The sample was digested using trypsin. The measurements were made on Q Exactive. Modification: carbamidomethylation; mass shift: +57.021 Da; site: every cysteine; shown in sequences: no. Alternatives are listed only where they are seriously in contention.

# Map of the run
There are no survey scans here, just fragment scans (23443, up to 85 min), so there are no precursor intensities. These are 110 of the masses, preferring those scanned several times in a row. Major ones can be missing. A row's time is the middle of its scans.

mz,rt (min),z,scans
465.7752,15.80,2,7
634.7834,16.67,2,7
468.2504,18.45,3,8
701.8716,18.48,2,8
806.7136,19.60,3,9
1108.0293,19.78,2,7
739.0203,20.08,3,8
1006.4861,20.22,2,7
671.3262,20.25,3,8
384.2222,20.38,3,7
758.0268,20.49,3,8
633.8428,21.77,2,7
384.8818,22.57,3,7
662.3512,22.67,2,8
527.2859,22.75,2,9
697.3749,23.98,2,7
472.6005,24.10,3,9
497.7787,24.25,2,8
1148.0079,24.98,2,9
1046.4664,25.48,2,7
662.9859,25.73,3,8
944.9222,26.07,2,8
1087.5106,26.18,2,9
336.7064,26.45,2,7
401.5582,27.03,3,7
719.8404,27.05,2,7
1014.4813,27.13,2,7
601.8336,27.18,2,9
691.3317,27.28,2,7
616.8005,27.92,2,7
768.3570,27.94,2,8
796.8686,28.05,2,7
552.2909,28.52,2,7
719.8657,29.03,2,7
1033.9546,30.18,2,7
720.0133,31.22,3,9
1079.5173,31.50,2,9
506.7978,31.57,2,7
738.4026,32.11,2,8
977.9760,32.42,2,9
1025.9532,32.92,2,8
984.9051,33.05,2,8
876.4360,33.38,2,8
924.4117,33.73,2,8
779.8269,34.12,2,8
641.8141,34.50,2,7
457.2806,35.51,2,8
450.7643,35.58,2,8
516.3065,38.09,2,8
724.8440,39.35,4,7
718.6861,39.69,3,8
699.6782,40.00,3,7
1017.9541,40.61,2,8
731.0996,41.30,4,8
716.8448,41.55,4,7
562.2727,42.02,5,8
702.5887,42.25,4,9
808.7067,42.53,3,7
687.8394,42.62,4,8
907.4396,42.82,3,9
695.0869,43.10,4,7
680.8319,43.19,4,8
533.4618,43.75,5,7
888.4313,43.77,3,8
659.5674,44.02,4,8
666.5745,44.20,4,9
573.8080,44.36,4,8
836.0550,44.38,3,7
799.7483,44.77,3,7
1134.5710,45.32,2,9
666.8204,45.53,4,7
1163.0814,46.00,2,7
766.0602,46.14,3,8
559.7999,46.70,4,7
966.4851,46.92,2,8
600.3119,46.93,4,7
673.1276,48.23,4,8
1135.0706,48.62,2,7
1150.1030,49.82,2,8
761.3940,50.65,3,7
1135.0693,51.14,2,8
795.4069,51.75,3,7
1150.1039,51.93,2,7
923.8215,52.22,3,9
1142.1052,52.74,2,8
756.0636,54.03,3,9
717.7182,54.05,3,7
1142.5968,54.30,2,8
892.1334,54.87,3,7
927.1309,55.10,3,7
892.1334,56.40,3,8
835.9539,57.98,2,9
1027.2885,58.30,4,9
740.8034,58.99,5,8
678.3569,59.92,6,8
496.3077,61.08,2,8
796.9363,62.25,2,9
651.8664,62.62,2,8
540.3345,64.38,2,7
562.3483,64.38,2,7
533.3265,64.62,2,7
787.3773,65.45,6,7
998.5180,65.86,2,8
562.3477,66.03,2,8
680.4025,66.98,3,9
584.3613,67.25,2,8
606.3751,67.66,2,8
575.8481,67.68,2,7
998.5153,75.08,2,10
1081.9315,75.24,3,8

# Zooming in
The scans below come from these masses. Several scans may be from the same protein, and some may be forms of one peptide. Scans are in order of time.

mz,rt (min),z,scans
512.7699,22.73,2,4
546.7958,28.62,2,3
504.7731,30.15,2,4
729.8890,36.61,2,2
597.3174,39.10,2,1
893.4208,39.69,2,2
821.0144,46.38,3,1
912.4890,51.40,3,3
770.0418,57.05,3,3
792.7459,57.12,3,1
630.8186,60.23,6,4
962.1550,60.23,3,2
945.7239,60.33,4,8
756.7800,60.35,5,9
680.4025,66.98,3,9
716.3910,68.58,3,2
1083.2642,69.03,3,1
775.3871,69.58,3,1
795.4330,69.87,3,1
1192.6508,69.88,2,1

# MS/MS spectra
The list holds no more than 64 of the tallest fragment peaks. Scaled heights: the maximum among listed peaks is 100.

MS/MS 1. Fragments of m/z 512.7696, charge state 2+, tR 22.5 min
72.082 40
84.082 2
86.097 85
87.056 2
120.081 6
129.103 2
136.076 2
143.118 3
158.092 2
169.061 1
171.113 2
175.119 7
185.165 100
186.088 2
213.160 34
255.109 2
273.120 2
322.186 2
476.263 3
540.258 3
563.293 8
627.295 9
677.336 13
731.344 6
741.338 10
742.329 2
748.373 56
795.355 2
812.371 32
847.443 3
Hits:
#1 LVANSAM(+15.99)FR | 0.99
Peak labels: 72.082 [immonium V], 86.097 [immonium L/I], 87.056 [immonium N], 120.081 [immonium F], 143.118 [VA-CO internal], 158.092 [y(1)-NH3+], 171.113 [VA internal], 175.119 [y(1)+], 185.165 [a(2)+], 186.088 [AN internal], 213.160 [b(2)+], 255.109 [ANS-H2O internal], 273.120 [ANS internal], 322.186 [y(2)+], 476.263 [y(4)-CH4SO+], 540.258 [y(4)+], 563.293 [y(5)-CH4SO+], 627.295 [y(5)+], 677.336 [y(6)-CH4SO+], 741.338 [y(6)+], 748.373 [y(7)-CH4SO+], 795.355 [y(7)-NH3+], 812.371 [y(7)+], 847.443 [y(8)-CH4SO+]

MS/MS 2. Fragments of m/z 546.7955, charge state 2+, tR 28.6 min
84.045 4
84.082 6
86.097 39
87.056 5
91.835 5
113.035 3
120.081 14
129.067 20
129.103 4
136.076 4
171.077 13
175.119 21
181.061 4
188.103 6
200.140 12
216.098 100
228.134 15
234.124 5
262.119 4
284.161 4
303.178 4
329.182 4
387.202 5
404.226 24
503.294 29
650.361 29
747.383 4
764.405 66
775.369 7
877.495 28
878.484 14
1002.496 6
Hits:
#1 TNINFVTQR | 0.99
Peak labels: 84.045 [immonium Q-NH3], 86.097 [immonium L/I], 87.056 [immonium N], 120.081 [immonium F], 175.119 [y(1)+], 188.103 [a(2)+], 200.140 [NI-CO internal], 216.098 [b(2)+], 228.134 [NI internal], 234.124 [NF-CO internal], 262.119 [NF internal], 303.178 [y(2)+], 329.182 [b(3)+], 387.202 [y(3)-NH3+], 404.226 [y(3)+], 503.294 [y(4)+], 650.361 [y(5)+], 747.383 [y(6)-NH3+], 764.405 [y(6)+], 877.495 [y(7)+]

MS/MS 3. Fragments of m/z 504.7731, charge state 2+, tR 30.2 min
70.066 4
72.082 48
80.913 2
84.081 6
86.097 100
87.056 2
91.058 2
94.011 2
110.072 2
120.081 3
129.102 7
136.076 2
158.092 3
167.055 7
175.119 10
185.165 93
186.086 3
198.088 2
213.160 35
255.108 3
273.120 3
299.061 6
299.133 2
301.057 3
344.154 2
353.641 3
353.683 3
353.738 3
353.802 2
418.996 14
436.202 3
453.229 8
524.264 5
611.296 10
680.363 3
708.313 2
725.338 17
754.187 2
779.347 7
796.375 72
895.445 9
Against scan 1, this peptide measures about 15.99 Da lighter. Shared peaks include scan 1's b(2)+ and y(1)+. Shifted by that mass: that scan's y(4)+ to 524.264, y(5)+ to 611.296, y(6)+ to 725.338, y(7)+ to 796.375.
Hits:
#1 LVANSAMFR | 0.99
Peak labels: 72.082 [immonium V], 86.097 [immonium L/I], 87.056 [immonium N], 120.081 [immonium F], 158.092 [y(1)-NH3+], 175.119 [y(1)+], 185.165 [a(2)+], 186.086 [AN internal], 213.160 [b(2)+], 255.108 [ANS-H2O internal], 273.120 [ANS internal], 344.154 [ANSA internal], 436.202 [y(3)-NH3+], 453.229 [y(3)+], 524.264 [y(4)+], 611.296 [y(5)+], 708.313 [y(6)-NH3+], 725.338 [y(6)+], 779.347 [y(7)-NH3+], 796.375 [y(7)+], 895.445 [y(8)+]

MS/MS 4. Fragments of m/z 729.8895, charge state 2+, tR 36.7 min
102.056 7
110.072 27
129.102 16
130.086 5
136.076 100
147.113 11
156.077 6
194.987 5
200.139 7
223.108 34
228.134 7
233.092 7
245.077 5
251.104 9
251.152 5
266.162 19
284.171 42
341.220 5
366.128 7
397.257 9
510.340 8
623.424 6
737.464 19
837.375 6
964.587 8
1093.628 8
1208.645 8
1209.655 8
Hits:
#1 YSDENINLLIHK | 0.99
Peak labels: 102.056 [immonium E], 110.072 [immonium H], 129.102 [y(1)-H2O+], 130.086 [y(1)-NH3+], 136.076 [immonium Y], 147.113 [y(1)+], 200.139 [NI-CO internal], 223.108 [a(2)+], 228.134 [NI internal], 233.092 [b(2)-H2O+], 245.077 [DE internal], 251.104 [b(2)+], 251.152 [IH internal], 266.162 [y(2)-H2O+], 284.171 [y(2)+], 341.220 [INL internal], 366.128 [b(3)+], 397.257 [y(3)+], 510.340 [y(4)+], 623.424 [y(5)+], 737.464 [y(6)+], 964.587 [y(8)+], 1093.628 [y(9)+], 1208.645 [y(10)+], 1209.655 [y(10)+ iso1]

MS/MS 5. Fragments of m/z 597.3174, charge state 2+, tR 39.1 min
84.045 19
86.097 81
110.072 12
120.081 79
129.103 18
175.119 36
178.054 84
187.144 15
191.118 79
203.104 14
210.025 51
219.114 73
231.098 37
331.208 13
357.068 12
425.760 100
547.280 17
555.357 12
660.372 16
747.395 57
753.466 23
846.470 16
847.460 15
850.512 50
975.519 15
Hits:
#1 AFEVSLSEGVR | 0.99
Peak labels: 84.045 [immonium E-H2O], 86.097 [immonium L/I], 120.081 [immonium F], 175.119 [y(1)+], 191.118 [a(2)+], 219.114 [b(2)+], 331.208 [y(3)+], 547.280 [y(5)+], 660.372 [y(6)+], 747.395 [y(7)+], 846.470 [y(8)+], 975.519 [y(9)+]

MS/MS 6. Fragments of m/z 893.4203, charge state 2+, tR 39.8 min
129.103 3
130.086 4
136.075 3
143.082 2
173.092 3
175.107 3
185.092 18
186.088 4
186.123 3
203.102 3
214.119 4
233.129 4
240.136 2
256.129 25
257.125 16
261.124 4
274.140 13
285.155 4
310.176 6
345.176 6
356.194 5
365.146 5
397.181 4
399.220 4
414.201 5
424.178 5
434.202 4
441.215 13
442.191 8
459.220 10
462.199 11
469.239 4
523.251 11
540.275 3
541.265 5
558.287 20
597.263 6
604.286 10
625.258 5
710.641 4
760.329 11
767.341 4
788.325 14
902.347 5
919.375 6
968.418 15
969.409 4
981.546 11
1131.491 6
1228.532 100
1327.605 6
Hits:
#1 TTAANVPYSNYYMYK | 0.99
Peak labels: 129.103 [y(1)-H2O+], 130.086 [y(1)-NH3+], 136.075 [immonium Y], 143.082 [AA internal], 173.092 [TA internal], 175.107 [a(2)+], 185.092 [b(2)-H2O+], 186.088 [AN internal], 186.123 [NV-CO internal], 203.102 [b(2)+], 214.119 [NV internal], 233.129 [PY-CO internal], 256.129 [b(3)-H2O+], 257.125 [AAN internal], 261.124 [PY internal], 274.140 [b(3)+], 285.155 [ANV internal], 310.176 [y(2)+], 345.176 [b(4)+], 356.194 [AANV internal], 365.146 [YSN internal], 441.215 [y(3)+], 442.191 [b(5)-NH3+], 459.220 [b(5)+], 462.199 [PYSN internal], 540.275 [b(6)-H2O+], 541.265 [b(6)-NH3+], 558.287 [b(6)+], 625.258 [PYSNY internal], 767.341 [y(5)+], 788.325 [PYSNYY internal], 968.418 [y(7)+], 1131.491 [y(8)+], 1228.532 [y(9)+], 1327.605 [y(10)+]

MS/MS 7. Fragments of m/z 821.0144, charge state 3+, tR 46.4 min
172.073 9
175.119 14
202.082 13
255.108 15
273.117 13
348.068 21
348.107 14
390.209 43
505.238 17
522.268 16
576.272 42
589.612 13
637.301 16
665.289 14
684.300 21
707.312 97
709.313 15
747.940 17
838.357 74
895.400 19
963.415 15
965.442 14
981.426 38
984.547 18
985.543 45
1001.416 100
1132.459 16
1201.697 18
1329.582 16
Hits:
#1 HGVEVDQESFNSMYMMADSGAR | 0.99
Peak labels: 175.119 [y(1)+], 202.082 [NS internal], 390.209 [y(4)+], 505.238 [y(5)+], 522.268 [b(5)+], 576.272 [y(6)+], 637.301 [b(6)+], 665.289 [b(12)++], 707.312 [y(7)+], 838.357 [y(8)+], 963.415 [b(9)-H2O+], 981.426 [b(9)+], 1001.416 [y(9)+], 1132.459 [y(10)+], 1329.582 [b(12)+]

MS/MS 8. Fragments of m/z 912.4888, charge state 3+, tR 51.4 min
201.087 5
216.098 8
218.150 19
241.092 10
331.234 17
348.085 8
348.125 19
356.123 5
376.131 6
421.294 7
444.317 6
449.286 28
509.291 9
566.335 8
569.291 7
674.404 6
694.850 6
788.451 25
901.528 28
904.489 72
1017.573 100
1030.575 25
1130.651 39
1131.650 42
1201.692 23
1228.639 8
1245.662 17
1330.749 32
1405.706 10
Hits:
#1 VIVHPATGEILAECNTELNTEILAK | 0.99
Peak labels: 201.087 [AE internal], 216.098 [NT internal], 218.150 [y(2)+], 331.234 [y(3)+], 421.294 [a(4)+], 444.317 [y(4)+], 449.286 [b(4)+], 509.291 [b(10)++], 569.291 [PATGEI internal], 674.404 [y(6)+], 788.451 [y(7)+], 901.528 [y(8)+], 904.489 [b(9)+], 1017.573 [b(10)+], 1030.575 [y(9)+], 1130.651 [b(11)+], 1131.650 [b(11)+ iso1], 1201.692 [b(12)+], 1228.639 [y(11)-NH3+], 1245.662 [y(11)+], 1330.749 [b(13)+], 1405.706 [y(12)+]

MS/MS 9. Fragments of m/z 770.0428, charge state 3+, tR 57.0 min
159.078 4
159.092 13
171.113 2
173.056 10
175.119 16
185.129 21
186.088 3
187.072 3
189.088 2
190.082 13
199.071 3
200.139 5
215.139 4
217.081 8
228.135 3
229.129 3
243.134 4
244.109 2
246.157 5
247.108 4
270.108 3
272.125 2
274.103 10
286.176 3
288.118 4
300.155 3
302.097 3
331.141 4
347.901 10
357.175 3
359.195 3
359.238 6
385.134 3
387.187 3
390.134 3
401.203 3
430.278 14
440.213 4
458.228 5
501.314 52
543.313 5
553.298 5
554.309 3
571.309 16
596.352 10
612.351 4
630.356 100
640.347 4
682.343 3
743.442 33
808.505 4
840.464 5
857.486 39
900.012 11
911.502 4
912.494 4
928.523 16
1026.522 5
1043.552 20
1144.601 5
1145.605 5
Hits:
#1 ALTDGIEYDDATDANIEAALAR | 0.99
Peak labels: 159.078 [DA-CO internal], 171.113 [GI internal], 173.056 [DG internal], 175.119 [y(1)+], 185.129 [b(2)+], 186.088 [AN internal], 187.072 [DA internal], 189.088 [TD-CO internal], 199.071 [TD-H2O internal], 200.139 [NI-CO internal], 215.139 [LT internal], 217.081 [TD internal], 228.135 [NI internal], 229.129 [y(2)-NH3+], 243.134 [IE internal], 246.157 [y(2)+], 270.108 [DAT-H2O internal], 272.125 [EAA internal], 274.103 [TDG internal], 286.176 [b(3)+], 288.118 [DAT internal], 300.155 [GIE internal], 302.097 [DDA internal], 357.175 [NIE internal], 359.238 [y(3)+], 387.187 [LTDG internal], 401.203 [b(4)+], 430.278 [y(4)+], 440.213 [b(5)-H2O+], 458.228 [b(5)+], 501.314 [y(5)+], 543.313 [a(6)+], 553.298 [b(6)-H2O+], 571.309 [b(6)+], 612.351 [y(6)-H2O+], 630.356 [y(6)+], 682.343 [b(7)-H2O+], 743.442 [y(7)+], 840.464 [y(8)-NH3+], 857.486 [y(8)+], 911.502 [y(9)-NH3+], 928.523 [y(9)+], 1026.522 [y(10)-NH3+], 1043.552 [y(10)+], 1144.601 [y(11)+], 1145.605 [y(11)+ iso1]

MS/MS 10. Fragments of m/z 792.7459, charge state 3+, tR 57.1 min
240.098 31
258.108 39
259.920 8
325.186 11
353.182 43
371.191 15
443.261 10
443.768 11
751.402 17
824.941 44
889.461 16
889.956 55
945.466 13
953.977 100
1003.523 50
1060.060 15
Hits:
#1 EQLVEEFGLTTEDQLEALRR | 0.90
Peak labels: 240.098 [b(2)-H2O+], 258.108 [b(2)+], 353.182 [b(3)-H2O+], 371.191 [b(3)+], 443.261 [y(7)++], 751.402 [y(13)++], 824.941 [y(14)++], 889.461 [y(15)++], 945.466 [y(16)-NH3++], 953.977 [y(16)++], 1003.523 [y(17)++], 1060.060 [y(18)++]

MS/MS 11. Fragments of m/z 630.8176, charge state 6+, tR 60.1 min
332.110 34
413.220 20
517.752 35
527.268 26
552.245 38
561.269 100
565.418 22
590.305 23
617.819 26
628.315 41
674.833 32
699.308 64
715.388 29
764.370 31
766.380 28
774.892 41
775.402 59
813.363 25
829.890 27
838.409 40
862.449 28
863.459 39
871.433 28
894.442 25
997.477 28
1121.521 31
Hits:
#1 HIEDGFNPGARIGYFLTDDLSLNLSYDKTNHTR | 0.90
Peak labels: 332.110 [TDD internal], 413.220 [y(3)+], 517.752 [y(8)++], 527.268 [y(4)+], 552.245 [b(5)+], 561.269 [y(9)++], 617.819 [y(10)++], 628.315 [y(5)+], 674.833 [y(11)++], 699.308 [b(6)+], 764.370 [b(14)++], 766.380 [y(13)-NH3++], 774.892 [y(13)++], 813.363 [b(7)+], 871.433 [y(7)+], 894.442 [b(16)++], 1121.521 [y(9)+]

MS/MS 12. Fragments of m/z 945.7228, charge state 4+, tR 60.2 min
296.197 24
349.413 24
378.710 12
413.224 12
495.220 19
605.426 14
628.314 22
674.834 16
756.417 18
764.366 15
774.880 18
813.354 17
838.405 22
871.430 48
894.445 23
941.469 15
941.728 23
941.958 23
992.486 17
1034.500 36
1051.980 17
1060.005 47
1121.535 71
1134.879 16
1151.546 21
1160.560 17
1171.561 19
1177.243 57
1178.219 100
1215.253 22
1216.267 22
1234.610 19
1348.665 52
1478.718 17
The same neutral mass as scan 11, at another charge and at about the same time. Shared peaks include scan 11's b(14)++, b(16)++, y(3)+, y(5)+, y(7)+, y(9)+, y(11)++ and y(13)++.
Hits:
#1 HIEDGFNPGARIGYFLTDDLSLNLSYDKTNHTR | 0.90
Peak labels: 378.710 [y(6)++], 413.224 [y(3)+], 495.220 [b(4)+], 628.314 [y(5)+], 674.834 [y(11)++], 756.417 [y(6)+], 764.366 [b(14)++], 774.880 [y(13)++], 813.354 [b(7)+], 871.430 [y(7)+], 894.445 [b(16)++], 941.469 [p-NH3++++], 1034.500 [y(8)+], 1060.005 [b(19)++], 1121.535 [y(9)+], 1151.546 [b(21)-NH3++], 1177.243 [y(31)+++], 1234.610 [y(10)+], 1348.665 [y(11)+]

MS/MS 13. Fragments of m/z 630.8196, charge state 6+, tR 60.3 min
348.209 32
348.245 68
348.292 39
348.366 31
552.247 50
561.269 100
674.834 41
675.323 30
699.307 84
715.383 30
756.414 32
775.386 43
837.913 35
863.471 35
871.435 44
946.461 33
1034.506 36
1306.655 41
The same neutral mass as scan 12, at another charge and at about the same time. Recurring here: scan 12's y(6)+, y(7)+, y(8)+ and y(11)++.
Hits:
#1 HIEDGFNPGARIGYFLTDDLSLNLSYDKTNHTR | 0.90
Peak labels: 552.247 [b(5)+], 561.269 [y(9)++], 674.834 [y(11)++], 699.307 [b(6)+], 756.414 [y(6)+], 837.913 [b(15)++], 871.435 [y(7)+], 946.461 [y(16)++], 1034.506 [y(8)+]

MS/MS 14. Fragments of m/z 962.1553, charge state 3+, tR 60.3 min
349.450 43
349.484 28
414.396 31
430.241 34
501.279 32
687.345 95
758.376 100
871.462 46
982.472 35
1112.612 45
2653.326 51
Hits:
#1 KFVWDADASGLYQYQLQLAGEAPTGR | 0.90
Peak labels: 430.241 [y(4)+], 501.279 [y(5)+], 687.345 [y(7)+], 758.376 [y(8)+], 871.462 [y(9)+], 1112.612 [y(11)+], 2653.326 [b(24)+]

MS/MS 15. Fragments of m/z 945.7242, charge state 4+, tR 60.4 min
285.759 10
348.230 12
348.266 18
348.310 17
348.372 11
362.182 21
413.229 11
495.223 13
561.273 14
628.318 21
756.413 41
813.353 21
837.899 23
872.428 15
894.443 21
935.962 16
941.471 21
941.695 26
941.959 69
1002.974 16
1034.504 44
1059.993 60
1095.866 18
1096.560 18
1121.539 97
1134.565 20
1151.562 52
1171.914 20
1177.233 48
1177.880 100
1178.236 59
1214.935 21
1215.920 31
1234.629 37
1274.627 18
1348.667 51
Same precursor as scan 12 and at about the same time. Recurring here: that scan's y(3)+, y(5)+, y(6)+, y(8)+, y(9)+, y(10)+, y(11)+ and y(31)+++.
Hits:
#1 HIEDGFNPGARIGYFLTDDLSLNLSYDKTNHTR | 0.90
Peak labels: 362.182 [b(3)-H2O+], 413.229 [y(3)+], 495.223 [b(4)+], 561.273 [y(9)++], 628.318 [y(5)+], 756.413 [y(6)+], 813.353 [b(7)+], 837.899 [b(15)++], 894.443 [b(16)++], 935.962 [b(17)-H2O++], 941.471 [p-NH3++++], 1034.504 [y(8)+], 1059.993 [b(19)++], 1095.866 [y(29)+++], 1121.539 [y(9)+], 1151.562 [b(21)-NH3++], 1177.233 [y(31)+++], 1214.935 [y(32)+++], 1234.629 [y(10)+], 1348.667 [y(11)+]

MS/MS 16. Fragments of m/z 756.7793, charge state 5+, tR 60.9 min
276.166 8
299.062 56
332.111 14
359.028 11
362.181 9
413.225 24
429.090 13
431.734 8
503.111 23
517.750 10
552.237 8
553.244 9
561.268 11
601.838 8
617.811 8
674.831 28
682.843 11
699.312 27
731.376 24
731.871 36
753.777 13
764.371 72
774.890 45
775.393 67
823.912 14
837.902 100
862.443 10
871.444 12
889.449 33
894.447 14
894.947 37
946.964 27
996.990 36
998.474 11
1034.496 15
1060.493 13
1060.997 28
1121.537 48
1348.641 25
Same neutral mass as scan 11, at another charge. Shared peaks include that scan's y(3)+, y(7)+, y(8)++, y(9)+, y(9)++, y(10)++, y(11)++ and y(13)++.
Hits:
#1 HIEDGFNPGARIGYFLTDDLSLNLSYDKTNHTR | 0.90
Peak labels: 276.166 [y(2)+], 362.181 [b(3)-H2O+], 413.225 [y(3)+], 517.750 [y(8)++], 552.237 [b(5)+], 561.268 [y(9)++], 617.811 [y(10)++], 674.831 [y(11)++], 682.843 [b(13)++], 699.312 [b(6)+], 731.376 [y(12)++], 731.871 [y(12)++ iso1], 764.371 [b(14)++], 774.890 [y(13)++], 775.393 [y(13)++ iso1], 837.902 [b(15)++], 871.444 [y(7)+], 894.447 [b(16)++], 996.990 [y(17)++], 1034.496 [y(8)+], 1121.537 [y(9)+], 1348.641 [y(11)+]

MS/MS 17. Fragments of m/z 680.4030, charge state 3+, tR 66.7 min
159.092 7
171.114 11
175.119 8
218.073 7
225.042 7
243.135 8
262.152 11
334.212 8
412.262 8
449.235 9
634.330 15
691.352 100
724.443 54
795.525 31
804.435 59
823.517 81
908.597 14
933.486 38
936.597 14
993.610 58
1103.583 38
Hits:
#1 RLGVIGAGVIGLELGSVWSR | 0.99
Peak labels: 159.092 [immonium W], 171.114 [LG internal], 175.119 [y(1)+], 243.135 [LE internal], 262.152 [y(2)+], 334.212 [b(7)++], 412.262 [b(9)++], 634.330 [y(5)+], 691.352 [y(6)+], 724.443 [b(8)+], 804.435 [y(7)+], 823.517 [b(9)+], 908.597 [a(10)+], 933.486 [y(8)+], 936.597 [b(10)+], 993.610 [b(11)+], 1103.583 [y(10)+]

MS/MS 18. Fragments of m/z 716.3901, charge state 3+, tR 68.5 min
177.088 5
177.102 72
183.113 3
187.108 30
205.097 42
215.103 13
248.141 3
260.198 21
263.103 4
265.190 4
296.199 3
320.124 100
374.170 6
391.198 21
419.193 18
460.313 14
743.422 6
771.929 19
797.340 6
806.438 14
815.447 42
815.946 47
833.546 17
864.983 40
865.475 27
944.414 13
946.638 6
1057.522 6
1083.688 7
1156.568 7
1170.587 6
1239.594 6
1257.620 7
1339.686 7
Hits:
#1 GFDVVSGGTEN(+0.98)HLFLLSLIK | 0.90
Peak labels: 177.102 [a(2)+], 187.108 [VS internal], 205.097 [b(2)+], 215.103 [DV internal], 260.198 [y(2)+], 263.103 [FD internal], 320.124 [b(3)+], 391.198 [a(4)+], 419.193 [b(4)+], 460.313 [y(4)+], 743.422 [y(13)++], 771.929 [y(14)++], 806.438 [y(15)-H2O++], 815.447 [y(15)++], 815.946 [y(15)++ iso1], 833.546 [y(7)+], 864.983 [y(16)++], 946.638 [y(8)+], 1083.688 [y(9)+]

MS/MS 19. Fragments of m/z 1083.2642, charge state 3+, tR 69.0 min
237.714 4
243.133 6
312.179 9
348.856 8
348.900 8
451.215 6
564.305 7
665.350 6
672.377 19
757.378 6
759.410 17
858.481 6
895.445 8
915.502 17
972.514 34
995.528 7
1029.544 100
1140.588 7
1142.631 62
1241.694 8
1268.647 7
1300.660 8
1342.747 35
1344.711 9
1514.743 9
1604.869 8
Hits:
#1 QPLELTETVEKFDIYVTVIGGGVSGQAGAIR | 0.90
Peak labels: 243.133 [LE internal], 451.215 [b(4)-NH3+], 564.305 [b(5)-NH3+], 665.350 [b(6)-NH3+], 672.377 [y(7)+], 757.378 [b(13)-NH3++], 759.410 [y(8)+], 858.481 [y(9)+], 895.445 [b(8)-NH3+], 915.502 [y(10)+], 972.514 [y(11)+], 1029.544 [y(12)+], 1140.588 [b(10)+], 1142.631 [y(13)+], 1241.694 [y(14)+], 1342.747 [y(15)+], 1604.869 [y(17)+]

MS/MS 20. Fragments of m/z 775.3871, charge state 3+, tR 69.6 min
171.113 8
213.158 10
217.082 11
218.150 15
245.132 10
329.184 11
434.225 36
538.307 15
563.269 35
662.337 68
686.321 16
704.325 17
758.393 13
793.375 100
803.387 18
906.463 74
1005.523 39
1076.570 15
Hits:
#1 ASSLDMVVAGTSEAVLMVESEAK | 0.90
Peak labels: 171.113 [VA internal], 213.158 [VL internal], 217.082 [SE internal], 218.150 [y(2)+], 245.132 [LM internal], 329.184 [y(3)-H2O+], 434.225 [y(4)+], 563.269 [y(5)+], 662.337 [y(6)+], 686.321 [b(7)-H2O+], 704.325 [b(7)+], 793.375 [y(7)+], 906.463 [y(8)+], 1005.523 [y(9)+], 1076.570 [y(10)+]

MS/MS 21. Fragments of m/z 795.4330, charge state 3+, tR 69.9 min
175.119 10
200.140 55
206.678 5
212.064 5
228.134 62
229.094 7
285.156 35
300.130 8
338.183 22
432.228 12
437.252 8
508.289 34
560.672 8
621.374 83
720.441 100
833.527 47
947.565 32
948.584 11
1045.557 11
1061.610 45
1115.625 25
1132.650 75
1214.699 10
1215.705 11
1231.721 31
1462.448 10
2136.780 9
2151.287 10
Hits:
#1 NLGFFSTADSLVANNLVLAVYR | 0.99
Peak labels: 175.119 [y(1)+], 200.140 [a(2)+], 228.134 [b(2)+], 229.094 [NN internal], 285.156 [b(3)+], 300.130 [ANN internal], 338.183 [y(2)+], 432.228 [b(4)+], 437.252 [y(3)+], 508.289 [y(4)+], 621.374 [y(5)+], 720.441 [y(6)+], 833.527 [y(7)+], 947.565 [y(8)+], 1061.610 [y(9)+], 1115.625 [y(10)-NH3+], 1132.650 [y(10)+], 1214.699 [y(11)-NH3+], 1215.705 [y(11)-NH3+ iso1], 1231.721 [y(11)+]

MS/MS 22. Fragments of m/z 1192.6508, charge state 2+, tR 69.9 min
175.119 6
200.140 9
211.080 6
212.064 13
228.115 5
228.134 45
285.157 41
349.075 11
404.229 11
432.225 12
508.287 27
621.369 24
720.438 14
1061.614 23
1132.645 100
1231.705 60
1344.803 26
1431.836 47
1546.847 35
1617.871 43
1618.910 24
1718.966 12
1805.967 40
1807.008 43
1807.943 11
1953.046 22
Same neutral mass as scan 21, in a different charge state and at about the same time. Recurring here: that scan's b(4)+, y(1)+, y(4)+, y(5)+, y(6)+, y(9)+, y(10)+ and y(11)+.
Hits:
#1 NLGFFSTADSLVANNLVLAVYR | 0.90
Peak labels: 175.119 [y(1)+], 200.140 [a(2)+], 228.134 [b(2)+], 285.157 [b(3)+], 404.229 [a(4)+], 432.225 [b(4)+], 508.287 [y(4)+], 621.369 [y(5)+], 720.438 [y(6)+], 1061.614 [y(9)+], 1132.645 [y(10)+], 1231.705 [y(11)+], 1344.803 [y(12)+], 1431.836 [y(13)+], 1546.847 [y(14)+], 1617.871 [y(15)+], 1718.966 [y(16)+], 1805.967 [y(17)+], 1953.046 [y(18)+]

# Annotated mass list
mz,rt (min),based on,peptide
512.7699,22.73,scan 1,LVANSAM(+15.99)FR
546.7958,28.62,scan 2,TNINFVTQR
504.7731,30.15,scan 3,LVANSAMFR
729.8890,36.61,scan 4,YSDENINLLIHK
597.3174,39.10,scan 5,AFEVSLSEGVR
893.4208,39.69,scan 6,TTAANVPYSNYYMYK
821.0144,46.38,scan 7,HGVEVDQESFNSMYMMADSGAR
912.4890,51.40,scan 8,VIVHPATGEILAECNTELNTEILAK
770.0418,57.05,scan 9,ALTDGIEYDDATDANIEAALAR
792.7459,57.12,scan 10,EQLVEEFGLTTEDQLEALRR
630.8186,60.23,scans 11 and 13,HIEDGFNPGARIGYFLTDDLSLNLSYDKTNHTR
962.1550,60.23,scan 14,KFVWDADASGLYQYQLQLAGEAPTGR
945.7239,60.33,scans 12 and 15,HIEDGFNPGARIGYFLTDDLSLNLSYDKTNHTR
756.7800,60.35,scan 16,HIEDGFNPGARIGYFLTDDLSLNLSYDKTNHTR
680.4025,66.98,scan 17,RLGVIGAGVIGLELGSVWSR
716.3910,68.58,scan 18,GFDVVSGGTEN(+0.98)HLFLLSLIK
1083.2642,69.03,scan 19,QPLELTETVEKFDIYVTVIGGGVSGQAGAIR
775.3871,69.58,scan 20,ASSLDMVVAGTSEAVLMVESEAK
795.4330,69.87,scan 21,NLGFFSTADSLVANNLVLAVYR
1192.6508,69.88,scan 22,NLGFFSTADSLVANNLVLAVYR